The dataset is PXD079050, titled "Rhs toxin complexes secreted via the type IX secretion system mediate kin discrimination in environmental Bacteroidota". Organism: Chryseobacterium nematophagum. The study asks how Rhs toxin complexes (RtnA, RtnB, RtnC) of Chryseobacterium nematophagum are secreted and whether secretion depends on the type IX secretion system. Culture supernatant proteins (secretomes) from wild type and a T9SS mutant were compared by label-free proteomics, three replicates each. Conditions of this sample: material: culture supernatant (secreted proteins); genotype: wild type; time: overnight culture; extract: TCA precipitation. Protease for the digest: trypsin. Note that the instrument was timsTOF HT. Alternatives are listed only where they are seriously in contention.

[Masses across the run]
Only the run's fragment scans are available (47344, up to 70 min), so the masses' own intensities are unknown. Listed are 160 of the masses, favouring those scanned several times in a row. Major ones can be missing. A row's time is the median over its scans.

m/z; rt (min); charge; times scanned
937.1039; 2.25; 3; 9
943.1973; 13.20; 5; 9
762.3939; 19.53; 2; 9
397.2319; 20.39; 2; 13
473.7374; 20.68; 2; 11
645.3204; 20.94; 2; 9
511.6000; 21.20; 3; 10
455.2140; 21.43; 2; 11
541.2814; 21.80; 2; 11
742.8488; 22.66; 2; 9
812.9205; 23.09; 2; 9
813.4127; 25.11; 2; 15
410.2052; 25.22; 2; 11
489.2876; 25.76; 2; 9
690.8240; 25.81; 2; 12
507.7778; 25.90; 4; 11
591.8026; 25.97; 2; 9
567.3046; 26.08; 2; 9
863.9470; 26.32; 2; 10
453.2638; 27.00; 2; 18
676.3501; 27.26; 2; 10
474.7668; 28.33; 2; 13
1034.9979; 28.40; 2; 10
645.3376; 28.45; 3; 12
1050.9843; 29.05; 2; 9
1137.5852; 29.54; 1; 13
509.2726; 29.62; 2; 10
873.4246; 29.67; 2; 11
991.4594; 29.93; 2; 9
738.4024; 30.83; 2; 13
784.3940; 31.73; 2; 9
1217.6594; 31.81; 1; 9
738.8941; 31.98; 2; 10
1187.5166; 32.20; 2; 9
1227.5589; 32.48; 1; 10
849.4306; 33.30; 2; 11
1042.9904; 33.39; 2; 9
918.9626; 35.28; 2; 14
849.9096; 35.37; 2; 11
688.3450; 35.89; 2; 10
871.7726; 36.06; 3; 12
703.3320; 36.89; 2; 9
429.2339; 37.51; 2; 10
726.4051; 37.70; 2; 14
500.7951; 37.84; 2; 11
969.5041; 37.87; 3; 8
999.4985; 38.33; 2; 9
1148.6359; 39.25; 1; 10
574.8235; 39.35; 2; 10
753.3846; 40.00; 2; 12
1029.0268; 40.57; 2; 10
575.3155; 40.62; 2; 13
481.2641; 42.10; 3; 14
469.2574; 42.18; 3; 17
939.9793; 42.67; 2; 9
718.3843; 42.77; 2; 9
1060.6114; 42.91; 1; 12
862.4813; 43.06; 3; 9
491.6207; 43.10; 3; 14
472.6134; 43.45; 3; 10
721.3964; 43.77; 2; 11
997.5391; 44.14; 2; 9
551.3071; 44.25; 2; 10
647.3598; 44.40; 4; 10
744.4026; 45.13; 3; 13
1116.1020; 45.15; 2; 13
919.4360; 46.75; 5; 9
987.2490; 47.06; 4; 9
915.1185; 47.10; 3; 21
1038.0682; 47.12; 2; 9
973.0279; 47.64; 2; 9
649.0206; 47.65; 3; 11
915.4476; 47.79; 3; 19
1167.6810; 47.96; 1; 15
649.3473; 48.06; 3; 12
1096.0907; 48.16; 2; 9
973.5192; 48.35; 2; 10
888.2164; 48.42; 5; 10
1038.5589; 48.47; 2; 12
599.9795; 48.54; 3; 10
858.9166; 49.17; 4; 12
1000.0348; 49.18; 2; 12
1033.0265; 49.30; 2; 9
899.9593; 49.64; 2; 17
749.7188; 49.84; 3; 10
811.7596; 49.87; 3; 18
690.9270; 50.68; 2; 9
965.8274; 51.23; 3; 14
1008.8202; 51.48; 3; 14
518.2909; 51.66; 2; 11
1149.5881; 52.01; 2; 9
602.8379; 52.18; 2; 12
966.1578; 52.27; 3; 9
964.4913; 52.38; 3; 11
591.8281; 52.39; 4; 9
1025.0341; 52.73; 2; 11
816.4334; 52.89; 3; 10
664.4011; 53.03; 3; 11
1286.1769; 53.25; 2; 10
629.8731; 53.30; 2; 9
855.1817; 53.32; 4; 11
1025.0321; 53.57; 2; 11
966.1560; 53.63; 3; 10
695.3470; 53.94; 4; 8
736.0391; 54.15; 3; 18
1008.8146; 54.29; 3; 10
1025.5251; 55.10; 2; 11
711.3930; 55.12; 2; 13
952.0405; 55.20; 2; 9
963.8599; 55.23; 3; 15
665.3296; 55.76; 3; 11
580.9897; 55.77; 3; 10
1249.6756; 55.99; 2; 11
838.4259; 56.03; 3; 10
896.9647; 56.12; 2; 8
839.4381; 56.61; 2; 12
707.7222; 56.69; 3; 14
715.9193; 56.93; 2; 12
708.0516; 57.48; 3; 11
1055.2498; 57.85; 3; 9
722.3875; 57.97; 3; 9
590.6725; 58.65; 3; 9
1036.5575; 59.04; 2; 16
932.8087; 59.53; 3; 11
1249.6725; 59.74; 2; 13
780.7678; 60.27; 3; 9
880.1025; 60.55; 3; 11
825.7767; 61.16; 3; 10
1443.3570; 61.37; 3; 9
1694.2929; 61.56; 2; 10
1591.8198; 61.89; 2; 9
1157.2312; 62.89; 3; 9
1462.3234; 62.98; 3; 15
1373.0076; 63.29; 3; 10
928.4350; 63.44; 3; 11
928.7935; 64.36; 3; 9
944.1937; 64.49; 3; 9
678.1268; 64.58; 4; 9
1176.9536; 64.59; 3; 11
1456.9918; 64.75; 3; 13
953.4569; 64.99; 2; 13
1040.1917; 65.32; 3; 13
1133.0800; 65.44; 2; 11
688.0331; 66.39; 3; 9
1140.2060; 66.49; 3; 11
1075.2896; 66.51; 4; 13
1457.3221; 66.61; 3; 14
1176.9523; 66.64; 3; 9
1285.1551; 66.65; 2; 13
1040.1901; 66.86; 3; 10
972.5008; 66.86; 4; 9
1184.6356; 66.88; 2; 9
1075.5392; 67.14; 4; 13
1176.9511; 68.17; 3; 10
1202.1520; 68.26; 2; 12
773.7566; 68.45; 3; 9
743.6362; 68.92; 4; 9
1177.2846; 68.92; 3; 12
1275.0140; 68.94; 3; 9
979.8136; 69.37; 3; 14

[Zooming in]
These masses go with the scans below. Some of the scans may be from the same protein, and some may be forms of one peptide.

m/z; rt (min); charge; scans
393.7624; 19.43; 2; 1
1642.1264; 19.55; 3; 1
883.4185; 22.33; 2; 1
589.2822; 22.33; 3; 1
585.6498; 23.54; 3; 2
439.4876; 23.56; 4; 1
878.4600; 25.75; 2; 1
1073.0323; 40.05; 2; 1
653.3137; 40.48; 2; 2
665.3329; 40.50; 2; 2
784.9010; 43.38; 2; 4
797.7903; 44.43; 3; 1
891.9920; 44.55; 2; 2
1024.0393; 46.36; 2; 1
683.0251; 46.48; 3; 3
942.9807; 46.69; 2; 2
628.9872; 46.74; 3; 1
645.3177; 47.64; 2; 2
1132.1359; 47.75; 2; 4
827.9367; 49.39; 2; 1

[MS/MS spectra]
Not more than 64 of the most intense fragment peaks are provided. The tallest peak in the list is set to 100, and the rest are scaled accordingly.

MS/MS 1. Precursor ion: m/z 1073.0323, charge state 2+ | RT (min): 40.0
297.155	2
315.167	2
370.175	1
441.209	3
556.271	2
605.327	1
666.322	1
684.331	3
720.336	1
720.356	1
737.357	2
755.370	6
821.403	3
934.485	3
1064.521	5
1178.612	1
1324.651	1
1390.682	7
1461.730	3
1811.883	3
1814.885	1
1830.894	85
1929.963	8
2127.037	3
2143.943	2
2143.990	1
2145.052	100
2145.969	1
Top hit: NTVPGSQAPDLMITDSNGSIK 99%
What each peak is:
b3-18: 297.155
b3: 315.167
PGSQ internal: 370.175
PGSQA internal: 441.209
b6: 556.271
y6: 605.327
b7-18: 666.322
b7: 684.331
y7: 720.356
b8-18: 737.357
b8: 755.370
y8: 821.403
y9: 934.485
p-17^2+: 1064.521
y11: 1178.612
b13: 1324.651
y13: 1390.682
y14: 1461.730
y18: 1830.894
y19: 1929.963
p: 2145.052

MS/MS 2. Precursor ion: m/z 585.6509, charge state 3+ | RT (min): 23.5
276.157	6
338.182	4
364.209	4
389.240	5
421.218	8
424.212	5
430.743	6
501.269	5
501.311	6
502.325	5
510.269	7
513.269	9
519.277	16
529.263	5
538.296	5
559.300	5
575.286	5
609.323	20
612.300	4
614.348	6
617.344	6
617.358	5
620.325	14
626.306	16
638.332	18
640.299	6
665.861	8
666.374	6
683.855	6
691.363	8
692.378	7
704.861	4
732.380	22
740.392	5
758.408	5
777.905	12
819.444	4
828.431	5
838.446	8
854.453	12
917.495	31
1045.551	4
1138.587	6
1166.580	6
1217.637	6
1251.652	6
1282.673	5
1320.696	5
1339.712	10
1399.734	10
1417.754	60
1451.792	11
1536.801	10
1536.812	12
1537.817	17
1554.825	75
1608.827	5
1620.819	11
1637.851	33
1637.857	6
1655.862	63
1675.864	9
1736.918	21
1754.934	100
Top hit: VTHSLTAQGKDDLIEK 99%
What each peak is:
y2: 276.157
b3: 338.182
y3: 389.240
y7^2+: 430.743
y4: 502.325
b5: 538.296
y11^2+: 609.323
y5: 617.344
y12^2+: 665.861
b13^2+: 683.855
b7-18: 692.378
y6: 732.380
b14^2+: 740.392
y14^2+: 777.905
y15-18^2+: 819.444
y15^2+: 828.431
b8: 838.446
y8: 917.495
y9: 1045.551
b11: 1138.587
y11: 1217.637
y13-18: 1399.734
y13: 1417.754
y14-18: 1536.801
y14-18 13C: 1537.817
y14: 1554.825
b15: 1608.827
y15-18: 1637.851
y15: 1655.862
p: 1754.934

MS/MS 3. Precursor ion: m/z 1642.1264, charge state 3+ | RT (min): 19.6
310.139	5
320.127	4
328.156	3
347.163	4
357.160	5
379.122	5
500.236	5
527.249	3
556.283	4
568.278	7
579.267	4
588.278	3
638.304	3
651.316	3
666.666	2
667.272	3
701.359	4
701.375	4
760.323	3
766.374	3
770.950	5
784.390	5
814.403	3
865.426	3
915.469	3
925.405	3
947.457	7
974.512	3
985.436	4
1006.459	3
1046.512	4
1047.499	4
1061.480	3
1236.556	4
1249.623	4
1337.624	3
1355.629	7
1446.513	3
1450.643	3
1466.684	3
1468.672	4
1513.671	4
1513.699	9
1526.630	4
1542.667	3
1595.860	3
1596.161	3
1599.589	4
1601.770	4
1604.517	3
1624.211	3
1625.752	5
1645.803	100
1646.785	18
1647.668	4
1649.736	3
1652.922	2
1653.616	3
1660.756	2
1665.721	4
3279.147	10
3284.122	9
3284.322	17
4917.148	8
Top hit: not identified

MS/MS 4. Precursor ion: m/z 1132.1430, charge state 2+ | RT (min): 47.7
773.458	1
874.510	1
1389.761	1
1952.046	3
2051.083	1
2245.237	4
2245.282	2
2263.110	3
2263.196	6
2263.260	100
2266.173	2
Top hit: VLVISNFTTGVGVSSLKVDEAK 60%
What each peak is:
b7: 773.458
b8: 874.510
y14: 1389.761
y19: 1952.046
y20: 2051.083
p: 2263.260

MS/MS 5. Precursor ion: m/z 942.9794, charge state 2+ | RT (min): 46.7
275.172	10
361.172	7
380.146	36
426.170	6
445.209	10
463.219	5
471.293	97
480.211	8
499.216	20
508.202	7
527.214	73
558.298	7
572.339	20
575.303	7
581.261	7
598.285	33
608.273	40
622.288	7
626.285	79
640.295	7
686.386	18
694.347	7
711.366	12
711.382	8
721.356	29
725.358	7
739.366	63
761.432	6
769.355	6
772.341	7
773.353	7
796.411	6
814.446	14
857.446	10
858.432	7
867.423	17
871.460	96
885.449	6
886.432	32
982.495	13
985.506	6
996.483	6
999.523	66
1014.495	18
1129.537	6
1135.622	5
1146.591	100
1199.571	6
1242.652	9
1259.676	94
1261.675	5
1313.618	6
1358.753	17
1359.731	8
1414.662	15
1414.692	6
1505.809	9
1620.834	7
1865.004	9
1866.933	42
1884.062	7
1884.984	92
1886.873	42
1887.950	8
Top hit: TYDFVLFQGQNTPVQK 99%
What each peak is:
y2: 275.172
b3: 380.146
y4: 471.293
a4: 499.216
b4: 527.214
y5: 572.339
a5: 598.285
b5-18: 608.273
b5: 626.285
y6: 686.386
b6-18: 721.356
b6: 739.366
y7: 814.446
y8: 871.460
b7: 886.432
y9-17: 982.495
b8-18: 996.483
y9: 999.523
b8: 1014.495
y10: 1146.591
b10: 1199.571
y11-17: 1242.652
y11: 1259.676
b11: 1313.618
y12: 1358.753
b12: 1414.662
y13: 1505.809
y14: 1620.834

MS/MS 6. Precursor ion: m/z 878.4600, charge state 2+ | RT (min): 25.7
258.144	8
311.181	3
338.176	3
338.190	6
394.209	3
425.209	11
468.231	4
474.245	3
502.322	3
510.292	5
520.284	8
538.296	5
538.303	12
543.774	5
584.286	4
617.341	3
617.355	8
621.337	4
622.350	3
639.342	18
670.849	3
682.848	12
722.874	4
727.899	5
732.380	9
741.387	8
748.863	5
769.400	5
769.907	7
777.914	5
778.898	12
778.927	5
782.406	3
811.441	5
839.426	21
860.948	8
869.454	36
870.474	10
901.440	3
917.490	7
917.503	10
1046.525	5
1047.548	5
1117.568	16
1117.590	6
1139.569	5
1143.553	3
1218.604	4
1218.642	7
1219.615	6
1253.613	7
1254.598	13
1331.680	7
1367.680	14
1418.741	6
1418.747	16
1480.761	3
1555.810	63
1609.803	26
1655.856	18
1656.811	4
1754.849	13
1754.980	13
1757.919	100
Relative to scan 2, the neutral mass is about 0.97 Da heavier. Shared peaks include that scan's b3, b5, y4, y5, y6 and y8. Shifted by that mass: that scan's b8 to 839.426, b11 to 1139.569, b15 to 1609.803, y9 to 1046.525, y11 to 1218.604.
Top hit: VTHSLTAQ[+0.9840]GKDDLIEK 99%
What each peak is:
y2-18: 258.144
b3: 338.176
b4: 425.209
y4: 502.322
b5-18: 520.284
b5: 538.296
y5: 617.355
b6-18: 621.337
b6: 639.342
y6: 732.380
y14-18^2+: 769.400
y14-18^2+ 13C: 769.907
b8: 839.426
p-18^2+: 869.454
y8: 917.490
y9: 1046.525
y10: 1117.568
b11: 1139.569
y11: 1218.604
b12: 1254.598
y12: 1331.680
b13: 1367.680
y13: 1418.741
b14: 1480.761
y14: 1555.810
b15: 1609.803

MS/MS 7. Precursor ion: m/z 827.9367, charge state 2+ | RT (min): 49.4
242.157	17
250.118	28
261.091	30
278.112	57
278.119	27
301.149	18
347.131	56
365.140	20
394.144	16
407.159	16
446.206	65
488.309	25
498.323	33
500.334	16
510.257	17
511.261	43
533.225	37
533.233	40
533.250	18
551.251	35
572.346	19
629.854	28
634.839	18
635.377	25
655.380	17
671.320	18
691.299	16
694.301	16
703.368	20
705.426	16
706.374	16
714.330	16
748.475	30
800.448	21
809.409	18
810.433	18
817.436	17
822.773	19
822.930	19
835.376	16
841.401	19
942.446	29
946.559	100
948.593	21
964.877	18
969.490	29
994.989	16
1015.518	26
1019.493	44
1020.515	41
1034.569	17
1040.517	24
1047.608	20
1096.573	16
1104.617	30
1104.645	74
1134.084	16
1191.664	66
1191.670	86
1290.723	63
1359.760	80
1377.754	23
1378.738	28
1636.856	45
Top hit: NYSVSGTPTIFLLDK 99%
What each peak is:
a2: 250.118
b2-17: 261.091
b2: 278.112
b3-18: 347.131
b3: 365.140
b4-18: 446.206
y4: 488.309
b5-18: 533.233
b5: 551.251
PTIFL internal: 572.346
y5: 635.377
b7-18: 691.299
y6: 748.475
y8: 946.559
b10: 1020.515
y9: 1047.608
y10: 1104.617
y11: 1191.664
y12: 1290.723
y13-18: 1359.760
y13: 1377.754

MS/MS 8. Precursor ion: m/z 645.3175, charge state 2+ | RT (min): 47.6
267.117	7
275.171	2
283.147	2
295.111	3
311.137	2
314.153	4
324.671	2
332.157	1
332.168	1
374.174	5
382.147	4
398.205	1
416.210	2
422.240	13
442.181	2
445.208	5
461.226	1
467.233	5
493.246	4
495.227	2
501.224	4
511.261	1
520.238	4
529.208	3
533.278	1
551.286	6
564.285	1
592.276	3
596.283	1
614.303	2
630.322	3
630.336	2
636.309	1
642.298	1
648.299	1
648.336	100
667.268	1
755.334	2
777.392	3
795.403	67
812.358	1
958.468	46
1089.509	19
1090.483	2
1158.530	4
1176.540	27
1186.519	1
Top hit: ISMYFPEFAGK 99%
What each peak is:
MY-28 internal: 267.117
y3: 275.171
YF-28 internal: 283.147
MY internal: 295.111
YF internal: 311.137
b3-18: 314.153
y6^2+: 324.671
b3: 332.168
FPE internal: 374.174
y7^2+: 398.205
y4: 422.240
MYF internal: 442.181
PEFA internal: 445.208
a4: 467.233
b4: 495.227
SMYF internal: 529.208
y5: 551.286
a5: 614.303
y6-18: 630.322
p-18^2+: 636.309
b5: 642.298
y6: 648.336
y7-18: 777.392
y7: 795.403
y8: 958.468
y9: 1089.509
y10-18: 1158.530
y10: 1176.540

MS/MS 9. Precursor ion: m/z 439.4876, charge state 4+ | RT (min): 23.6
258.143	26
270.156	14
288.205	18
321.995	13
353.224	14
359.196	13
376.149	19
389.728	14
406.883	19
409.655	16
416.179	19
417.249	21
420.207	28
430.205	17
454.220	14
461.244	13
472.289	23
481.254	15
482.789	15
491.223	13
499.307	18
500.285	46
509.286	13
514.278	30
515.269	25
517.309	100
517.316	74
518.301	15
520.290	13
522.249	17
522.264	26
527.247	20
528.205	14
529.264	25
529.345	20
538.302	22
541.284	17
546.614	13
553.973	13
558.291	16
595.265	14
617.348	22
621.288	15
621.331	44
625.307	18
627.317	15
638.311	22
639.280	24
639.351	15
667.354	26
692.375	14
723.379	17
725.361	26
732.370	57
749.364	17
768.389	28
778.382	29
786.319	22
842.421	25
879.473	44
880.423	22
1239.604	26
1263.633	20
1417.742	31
Same neutral mass as scan 2, in a different charge state and at about the same time. Shared peaks include scan 2's b5, y5, y6 and y13.
Top hit: VTHSLTAQGKDDLIEK 90%
What each peak is:
y2-18: 258.143
y9-18^2+: 514.278
b5-18: 520.290
b5: 538.302
y5: 617.348
b6-18: 621.331
b12^2+: 627.317
b6: 639.351
b7-18: 692.375
y6: 732.370
y13: 1417.742

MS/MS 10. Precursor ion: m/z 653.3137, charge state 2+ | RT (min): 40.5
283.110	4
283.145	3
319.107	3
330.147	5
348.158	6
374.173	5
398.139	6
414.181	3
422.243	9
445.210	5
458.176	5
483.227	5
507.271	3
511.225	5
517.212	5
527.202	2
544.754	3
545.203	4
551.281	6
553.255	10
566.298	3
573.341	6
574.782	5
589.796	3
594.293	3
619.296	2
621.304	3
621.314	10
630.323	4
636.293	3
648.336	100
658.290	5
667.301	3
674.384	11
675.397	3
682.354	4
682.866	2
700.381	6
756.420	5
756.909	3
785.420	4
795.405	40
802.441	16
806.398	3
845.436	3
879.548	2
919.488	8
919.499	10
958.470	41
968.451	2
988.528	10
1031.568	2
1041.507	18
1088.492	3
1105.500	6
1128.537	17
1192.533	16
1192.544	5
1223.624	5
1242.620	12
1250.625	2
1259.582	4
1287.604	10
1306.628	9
Against scan 8, the neutral mass is about 15.99 Da heavier. Recurring here: that scan's y4, y5, y6, y7 and y8. Moved by the same mass: scan 8's b3 to 348.158, b4 to 511.225, b5 to 658.290, y9 to 1105.500, y10 to 1192.533.
Top hit: ISM[+15.9949]YFPEFAGK 99%
What each peak is:
b3-18: 330.147
b3: 348.158
FPE internal: 374.173
SM[+15.9949]Y internal: 398.139
y4: 422.243
PEFA internal: 445.210
M[+15.9949]YF internal: 458.176
a4: 483.227
b4: 511.225
SM[+15.9949]YF internal: 545.203
y5: 551.281
y9^2+: 553.255
b5-64: 594.293
p-64^2+: 621.314
y6-18: 630.323
y6: 648.336
b5: 658.290
y7: 795.405
y8: 958.470
y9-64: 1041.507
y9: 1105.500
y10-64: 1128.537
y10: 1192.533

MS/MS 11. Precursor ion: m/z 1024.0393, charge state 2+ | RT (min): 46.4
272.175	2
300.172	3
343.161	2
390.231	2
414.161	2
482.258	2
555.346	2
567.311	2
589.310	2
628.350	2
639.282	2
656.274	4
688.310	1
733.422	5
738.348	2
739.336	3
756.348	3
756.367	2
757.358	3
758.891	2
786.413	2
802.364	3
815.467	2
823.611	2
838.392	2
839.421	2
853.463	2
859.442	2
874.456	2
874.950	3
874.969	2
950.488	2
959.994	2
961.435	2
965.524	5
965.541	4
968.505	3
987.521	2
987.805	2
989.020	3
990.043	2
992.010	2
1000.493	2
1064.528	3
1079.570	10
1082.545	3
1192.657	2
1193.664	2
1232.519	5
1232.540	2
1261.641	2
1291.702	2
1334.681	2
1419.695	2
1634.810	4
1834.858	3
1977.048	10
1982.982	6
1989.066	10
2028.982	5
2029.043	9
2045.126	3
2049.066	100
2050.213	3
Top hit: ENVAQDVVLNPTTVYGISK 90%
What each peak is:
b3: 343.161
y5: 567.311
b6-18: 639.282
b7-18: 738.348
b7-17: 739.336
b7: 756.348
b8-17: 838.392
b9-18: 950.488
y9: 965.524
b9: 968.505
b10-18: 1064.528
y10: 1079.570
b10: 1082.545
y11: 1192.657
y11 13C: 1193.664
y12: 1291.702

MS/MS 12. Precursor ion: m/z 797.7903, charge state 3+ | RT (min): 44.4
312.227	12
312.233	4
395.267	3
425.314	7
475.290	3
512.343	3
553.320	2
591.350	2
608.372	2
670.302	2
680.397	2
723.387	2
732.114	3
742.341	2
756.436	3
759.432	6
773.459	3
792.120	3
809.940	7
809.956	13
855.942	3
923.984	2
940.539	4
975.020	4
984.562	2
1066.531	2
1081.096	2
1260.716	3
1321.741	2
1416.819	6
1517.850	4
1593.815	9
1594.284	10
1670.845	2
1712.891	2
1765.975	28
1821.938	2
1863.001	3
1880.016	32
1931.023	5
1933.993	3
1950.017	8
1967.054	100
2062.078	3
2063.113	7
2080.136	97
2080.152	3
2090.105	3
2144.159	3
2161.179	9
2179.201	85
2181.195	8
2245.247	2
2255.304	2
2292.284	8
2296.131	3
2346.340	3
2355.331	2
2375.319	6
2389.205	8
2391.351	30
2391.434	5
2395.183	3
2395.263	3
Top hit: VLVISNFTTGVGVSSLKVDEAKK 99%
What each peak is:
b3: 312.227
b4: 425.314
y4: 475.290
b5: 512.343
b6-18: 608.372
y13^2+: 680.397
b7-17: 756.436
y15^2+: 759.432
b7: 773.459
p-17^3+: 792.120
y16^2+: 809.956
y19-18^2+: 975.020
y21-18^2+: 1081.096
y12: 1260.716
y14: 1416.819
y15: 1517.850
y17: 1765.975
y18-17: 1863.001
y18: 1880.016
y19-17: 1950.017
y19: 1967.054
y20-17: 2063.113
y20: 2080.136
y21-18: 2161.179
y21: 2179.201
b22: 2245.247
y22: 2292.284
p: 2391.351

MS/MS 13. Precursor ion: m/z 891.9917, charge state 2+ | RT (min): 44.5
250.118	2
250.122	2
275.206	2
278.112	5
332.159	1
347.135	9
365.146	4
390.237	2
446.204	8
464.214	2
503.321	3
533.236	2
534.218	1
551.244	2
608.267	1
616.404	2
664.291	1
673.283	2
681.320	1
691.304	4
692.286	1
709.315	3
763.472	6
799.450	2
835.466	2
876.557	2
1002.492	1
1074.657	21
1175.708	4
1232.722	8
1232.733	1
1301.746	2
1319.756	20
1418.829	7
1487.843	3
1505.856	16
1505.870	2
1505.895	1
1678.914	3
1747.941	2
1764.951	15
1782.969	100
Relative to scan 7, this peptide measures about 128.11 Da heavier. Recurring here: scan 7's b2, b3 and b5. Moved by the same mass: scan 7's y4 to 616.404 (y5 here), y5 to 763.472 (y6 here), y8 to 1074.657 (y9 here), y9 to 1175.708 (y10 here), y10 to 1232.722 (y11 here).
Top hit: NYSVSGTPTIFLLDKK 99%
What each peak is:
a2: 250.118
y2: 275.206
b2: 278.112
b3-18: 347.135
b3: 365.146
y3: 390.237
b4-18: 446.204
b4: 464.214
y4: 503.321
b5-18: 533.236
b5-17: 534.218
b5: 551.244
b6: 608.267
y5: 616.404
a7: 681.320
b7-18: 691.304
b7-17: 692.286
b7: 709.315
y6: 763.472
y7: 876.557
b10-18: 1002.492
y9: 1074.657
y10: 1175.708
y11: 1232.722
y12-18: 1301.746
y12: 1319.756
y13: 1418.829
y14-18: 1487.843
y14: 1505.856
p: 1782.969

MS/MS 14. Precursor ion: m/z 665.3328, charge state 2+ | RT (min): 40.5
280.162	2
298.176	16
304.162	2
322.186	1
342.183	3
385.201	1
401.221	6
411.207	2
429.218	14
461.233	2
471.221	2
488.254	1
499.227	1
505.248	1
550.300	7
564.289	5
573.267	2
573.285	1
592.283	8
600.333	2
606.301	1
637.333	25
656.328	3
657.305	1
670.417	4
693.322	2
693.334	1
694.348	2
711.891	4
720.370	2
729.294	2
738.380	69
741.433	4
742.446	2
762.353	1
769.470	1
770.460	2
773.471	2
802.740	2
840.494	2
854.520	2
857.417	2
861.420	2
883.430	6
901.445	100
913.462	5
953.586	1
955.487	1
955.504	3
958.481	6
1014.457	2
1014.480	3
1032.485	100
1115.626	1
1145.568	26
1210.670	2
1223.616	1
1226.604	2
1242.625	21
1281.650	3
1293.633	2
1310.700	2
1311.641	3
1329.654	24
Top hit: SPIMYTSFVER 99%
What each peak is:
b3: 298.176
y2: 304.162
PIM internal: 342.183
a4: 401.221
b4-18: 411.207
b4: 429.218
PIMY internal: 505.248
y4: 550.300
a5: 564.289
y9^2+: 573.285
b5: 592.283
PIMYT internal: 606.301
y5: 637.333
p-18^2+: 656.328
y6-18: 720.370
y6: 738.380
b7-18: 762.353
y7-18: 883.430
y7: 901.445
y8-18: 1014.480
y8: 1032.485
y9: 1145.568
y10: 1242.625
p: 1329.654

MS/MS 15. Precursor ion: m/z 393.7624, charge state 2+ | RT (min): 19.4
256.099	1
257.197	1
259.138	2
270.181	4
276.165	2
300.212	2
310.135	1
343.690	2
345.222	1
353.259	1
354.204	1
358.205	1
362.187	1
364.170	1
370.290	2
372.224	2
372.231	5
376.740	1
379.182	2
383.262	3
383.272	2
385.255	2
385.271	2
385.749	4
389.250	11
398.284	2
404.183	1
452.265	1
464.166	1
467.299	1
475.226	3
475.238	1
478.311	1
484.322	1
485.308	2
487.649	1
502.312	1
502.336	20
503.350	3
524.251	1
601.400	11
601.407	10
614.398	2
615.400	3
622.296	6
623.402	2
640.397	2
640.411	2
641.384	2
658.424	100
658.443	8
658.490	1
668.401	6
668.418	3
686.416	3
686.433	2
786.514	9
Top hit: KGVILTR 99%
What each peak is:
a3: 257.197
y2-17: 259.138
GVI internal: 270.181
y2: 276.165
y3-17: 372.224
p-17^2+: 385.255
y3: 389.250
b4: 398.284
y4-18: 484.322
y4-17: 485.308
y4: 502.336
y5: 601.400
y6-18: 640.411
y6: 658.424
p: 786.514

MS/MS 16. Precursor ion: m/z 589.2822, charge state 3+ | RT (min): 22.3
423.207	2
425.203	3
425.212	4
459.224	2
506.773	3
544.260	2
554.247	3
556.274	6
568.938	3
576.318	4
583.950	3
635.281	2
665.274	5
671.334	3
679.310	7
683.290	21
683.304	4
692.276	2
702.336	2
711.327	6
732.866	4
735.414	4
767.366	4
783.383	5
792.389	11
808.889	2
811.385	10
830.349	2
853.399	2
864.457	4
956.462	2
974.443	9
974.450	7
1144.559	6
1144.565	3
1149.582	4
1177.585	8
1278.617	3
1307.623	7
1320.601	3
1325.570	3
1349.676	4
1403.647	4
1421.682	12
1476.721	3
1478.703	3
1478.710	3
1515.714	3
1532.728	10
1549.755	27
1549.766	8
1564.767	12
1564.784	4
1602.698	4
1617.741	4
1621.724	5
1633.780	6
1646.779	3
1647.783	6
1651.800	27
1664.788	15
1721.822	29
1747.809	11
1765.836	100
Top hit: TDKNYGIYKEEYDK 99%
What each peak is:
y3: 425.203
b4: 459.224
y4: 554.247
y5-18: 665.274
b6: 679.310
y5: 683.290
y11-18^2+: 702.336
y11^2+: 711.327
b7: 792.389
y6: 811.385
y7: 974.450
y9: 1144.559
y10: 1307.623
y11-18: 1403.647
y11: 1421.682
y12-17: 1532.728
y12: 1549.755
b13-17: 1602.698
y13-18: 1646.779
y13-17: 1647.783
y13: 1664.788
p: 1765.836

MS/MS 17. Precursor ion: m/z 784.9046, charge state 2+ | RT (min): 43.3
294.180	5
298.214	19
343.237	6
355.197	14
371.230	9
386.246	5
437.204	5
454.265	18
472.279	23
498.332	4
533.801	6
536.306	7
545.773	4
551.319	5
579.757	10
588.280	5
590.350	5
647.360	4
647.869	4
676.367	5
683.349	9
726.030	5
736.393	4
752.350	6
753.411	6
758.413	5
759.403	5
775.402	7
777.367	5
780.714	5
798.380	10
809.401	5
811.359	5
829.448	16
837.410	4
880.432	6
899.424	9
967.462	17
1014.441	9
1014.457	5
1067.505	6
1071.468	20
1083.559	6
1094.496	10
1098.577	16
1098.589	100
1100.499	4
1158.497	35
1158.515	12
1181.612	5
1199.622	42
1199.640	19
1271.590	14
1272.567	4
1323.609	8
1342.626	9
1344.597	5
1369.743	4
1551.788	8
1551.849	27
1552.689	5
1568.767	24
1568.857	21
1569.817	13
Top hit: IIAISGDTDM[+15.9949]EIFK 99%
What each peak is:
y2: 294.180
b3: 298.214
b5: 498.332
y4: 536.306
y10^2+: 579.757
y5: 683.349
b8-18: 753.411
y6: 798.380
y7: 899.424
y8: 1014.441
y9: 1071.468
y10: 1158.497
y11: 1271.590
y12: 1342.626

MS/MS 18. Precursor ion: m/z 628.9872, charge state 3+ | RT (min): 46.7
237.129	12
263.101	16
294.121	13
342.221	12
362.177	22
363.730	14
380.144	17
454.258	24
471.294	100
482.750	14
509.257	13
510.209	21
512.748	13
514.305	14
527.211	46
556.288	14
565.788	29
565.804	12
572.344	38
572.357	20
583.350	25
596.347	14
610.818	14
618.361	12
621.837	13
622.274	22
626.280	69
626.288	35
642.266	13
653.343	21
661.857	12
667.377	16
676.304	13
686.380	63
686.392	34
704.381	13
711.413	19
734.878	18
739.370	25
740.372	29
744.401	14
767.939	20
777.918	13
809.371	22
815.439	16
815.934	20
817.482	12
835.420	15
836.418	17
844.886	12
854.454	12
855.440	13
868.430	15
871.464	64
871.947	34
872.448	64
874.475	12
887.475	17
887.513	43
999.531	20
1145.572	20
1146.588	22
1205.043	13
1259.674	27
The same neutral mass as scan 5, in a different charge state and at about the same time. The peaks in common include scan 5's b6, y4, y5, y6, y8, y9, y10 and y11.
Top hit: TYDFVLFQGQNTPVQK 99%
What each peak is:
b3: 380.144
y4-17: 454.258
y4: 471.294
b4: 527.211
y5: 572.344
y11-17^2+: 621.837
b5: 626.280
y6: 686.380
b6: 739.370
y13-18^2+: 744.401
b7-18: 868.430
y8: 871.464
y9: 999.531
y10: 1146.588
y11: 1259.674

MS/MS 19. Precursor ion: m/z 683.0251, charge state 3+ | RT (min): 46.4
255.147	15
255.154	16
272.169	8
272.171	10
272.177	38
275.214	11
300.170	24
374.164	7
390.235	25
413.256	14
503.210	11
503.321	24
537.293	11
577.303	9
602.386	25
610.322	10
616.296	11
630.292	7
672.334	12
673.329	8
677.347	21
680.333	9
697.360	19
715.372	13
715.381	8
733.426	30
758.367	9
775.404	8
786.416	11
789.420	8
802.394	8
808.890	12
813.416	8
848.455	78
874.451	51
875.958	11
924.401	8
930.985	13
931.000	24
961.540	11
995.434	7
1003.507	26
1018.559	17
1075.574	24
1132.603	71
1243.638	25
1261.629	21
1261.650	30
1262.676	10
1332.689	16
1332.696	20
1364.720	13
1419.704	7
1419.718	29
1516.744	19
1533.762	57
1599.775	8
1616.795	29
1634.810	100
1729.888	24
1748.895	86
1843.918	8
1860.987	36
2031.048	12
Top hit: WLITNSAEGGGLDMVIDKK 99%
What each peak is:
a2: 272.177
b2: 300.170
y3: 390.235
b3: 413.256
y4: 503.321
y5: 602.386
p-17^3+: 677.347
b6-18: 697.360
b6: 715.381
y6: 733.426
b7: 786.416
y7: 848.455
y17^2+: 874.451
y18^2+: 930.985
y8: 961.540
y9: 1018.559
y10: 1075.574
y11: 1132.603
y12-18: 1243.638
y12: 1261.650
y13: 1332.689
y14: 1419.718
y15-17: 1516.744
y15: 1533.762
y16-18: 1616.795
y16: 1634.810
y17-18: 1729.888
y18: 1860.987

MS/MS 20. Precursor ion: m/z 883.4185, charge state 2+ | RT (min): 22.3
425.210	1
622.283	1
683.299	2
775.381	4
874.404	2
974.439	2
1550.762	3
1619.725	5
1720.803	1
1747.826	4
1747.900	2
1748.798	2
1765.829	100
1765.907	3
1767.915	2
The same neutral mass as scan 16, at another charge and at about the same time. Shared peaks include scan 16's y3, y5 and y7.
Top hit: TDKNYGIYKEEYDK 90%
What each peak is:
y3: 425.210
b5: 622.283
y5: 683.299
y12^2+: 775.381
p-18^2+: 874.404
y7: 974.439
b13: 1619.725
p: 1765.829

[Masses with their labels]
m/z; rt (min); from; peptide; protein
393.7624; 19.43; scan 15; KGVILTR; Alkyl hydroperoxide reductase (A0A3M7LCQ6)
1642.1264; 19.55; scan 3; not assigned; -
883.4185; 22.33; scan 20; TDKNYGIYKEEYDK; Alkyl hydroperoxide reductase (A0A3M7LCQ6)
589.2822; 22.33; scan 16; TDKNYGIYKEEYDK; Alkyl hydroperoxide reductase (A0A3M7LCQ6)
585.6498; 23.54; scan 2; VTHSLTAQGKDDLIEK; Alkyl hydroperoxide reductase (A0A3M7LCQ6)
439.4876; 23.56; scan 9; VTHSLTAQGKDDLIEK; Alkyl hydroperoxide reductase (A0A3M7LCQ6)
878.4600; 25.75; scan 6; VTHSLTAQ[+0.9840]GKDDLIEK; Alkyl hydroperoxide reductase (A0A3M7LCQ6)
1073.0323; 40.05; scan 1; NTVPGSQAPDLMITDSNGSIK; Alkyl hydroperoxide reductase (A0A3M7LCQ6)
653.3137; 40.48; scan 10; ISM[+15.9949]YFPEFAGK; Alkyl hydroperoxide reductase (A0A3M7LCQ6)
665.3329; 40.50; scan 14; SPIMYTSFVER; Alkyl hydroperoxide reductase (A0A3M7LCQ6)
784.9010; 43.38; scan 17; IIAISGDTDM[+15.9949]EIFK; Alkyl hydroperoxide reductase (A0A3M7LCQ6)
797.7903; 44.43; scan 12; VLVISNFTTGVGVSSLKVDEAKK; Alkyl hydroperoxide reductase (A0A3M7LCQ6)
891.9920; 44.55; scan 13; NYSVSGTPTIFLLDKK; Alkyl hydroperoxide reductase (A0A3M7LCQ6)
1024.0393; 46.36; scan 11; ENVAQDVVLNPTTVYGISK; -
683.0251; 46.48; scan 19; WLITNSAEGGGLDMVIDKK; Alkyl hydroperoxide reductase (A0A3M7LCQ6)
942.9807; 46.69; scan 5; TYDFVLFQGQNTPVQK; Alkyl hydroperoxide reductase (A0A3M7LCQ6)
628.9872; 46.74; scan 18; TYDFVLFQGQNTPVQK; Alkyl hydroperoxide reductase (A0A3M7LCQ6)
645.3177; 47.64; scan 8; ISMYFPEFAGK; Alkyl hydroperoxide reductase (A0A3M7LCQ6)
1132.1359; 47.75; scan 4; VLVISNFTTGVGVSSLKVDEAK (uncertain); Alkyl hydroperoxide reductase (A0A3M7LCQ6), if the peptide is right
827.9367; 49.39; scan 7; NYSVSGTPTIFLLDK; Alkyl hydroperoxide reductase (A0A3M7LCQ6)

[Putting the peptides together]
- Scans 1, 2, 5, 6, 7, 8, 9, 10, 12, 13, 14, 15, 16, 17, 18, 19 and 20: 12 peptides of Alkyl hydroperoxide reductase (D1632_09665, A0A3M7LCQ6). These scans cover residues 25-51, 77-95, 149-162, 184-206, 263-289, 312-332, 380-393 and 418-439 of its 449 residues. Scan 4 may belong here too.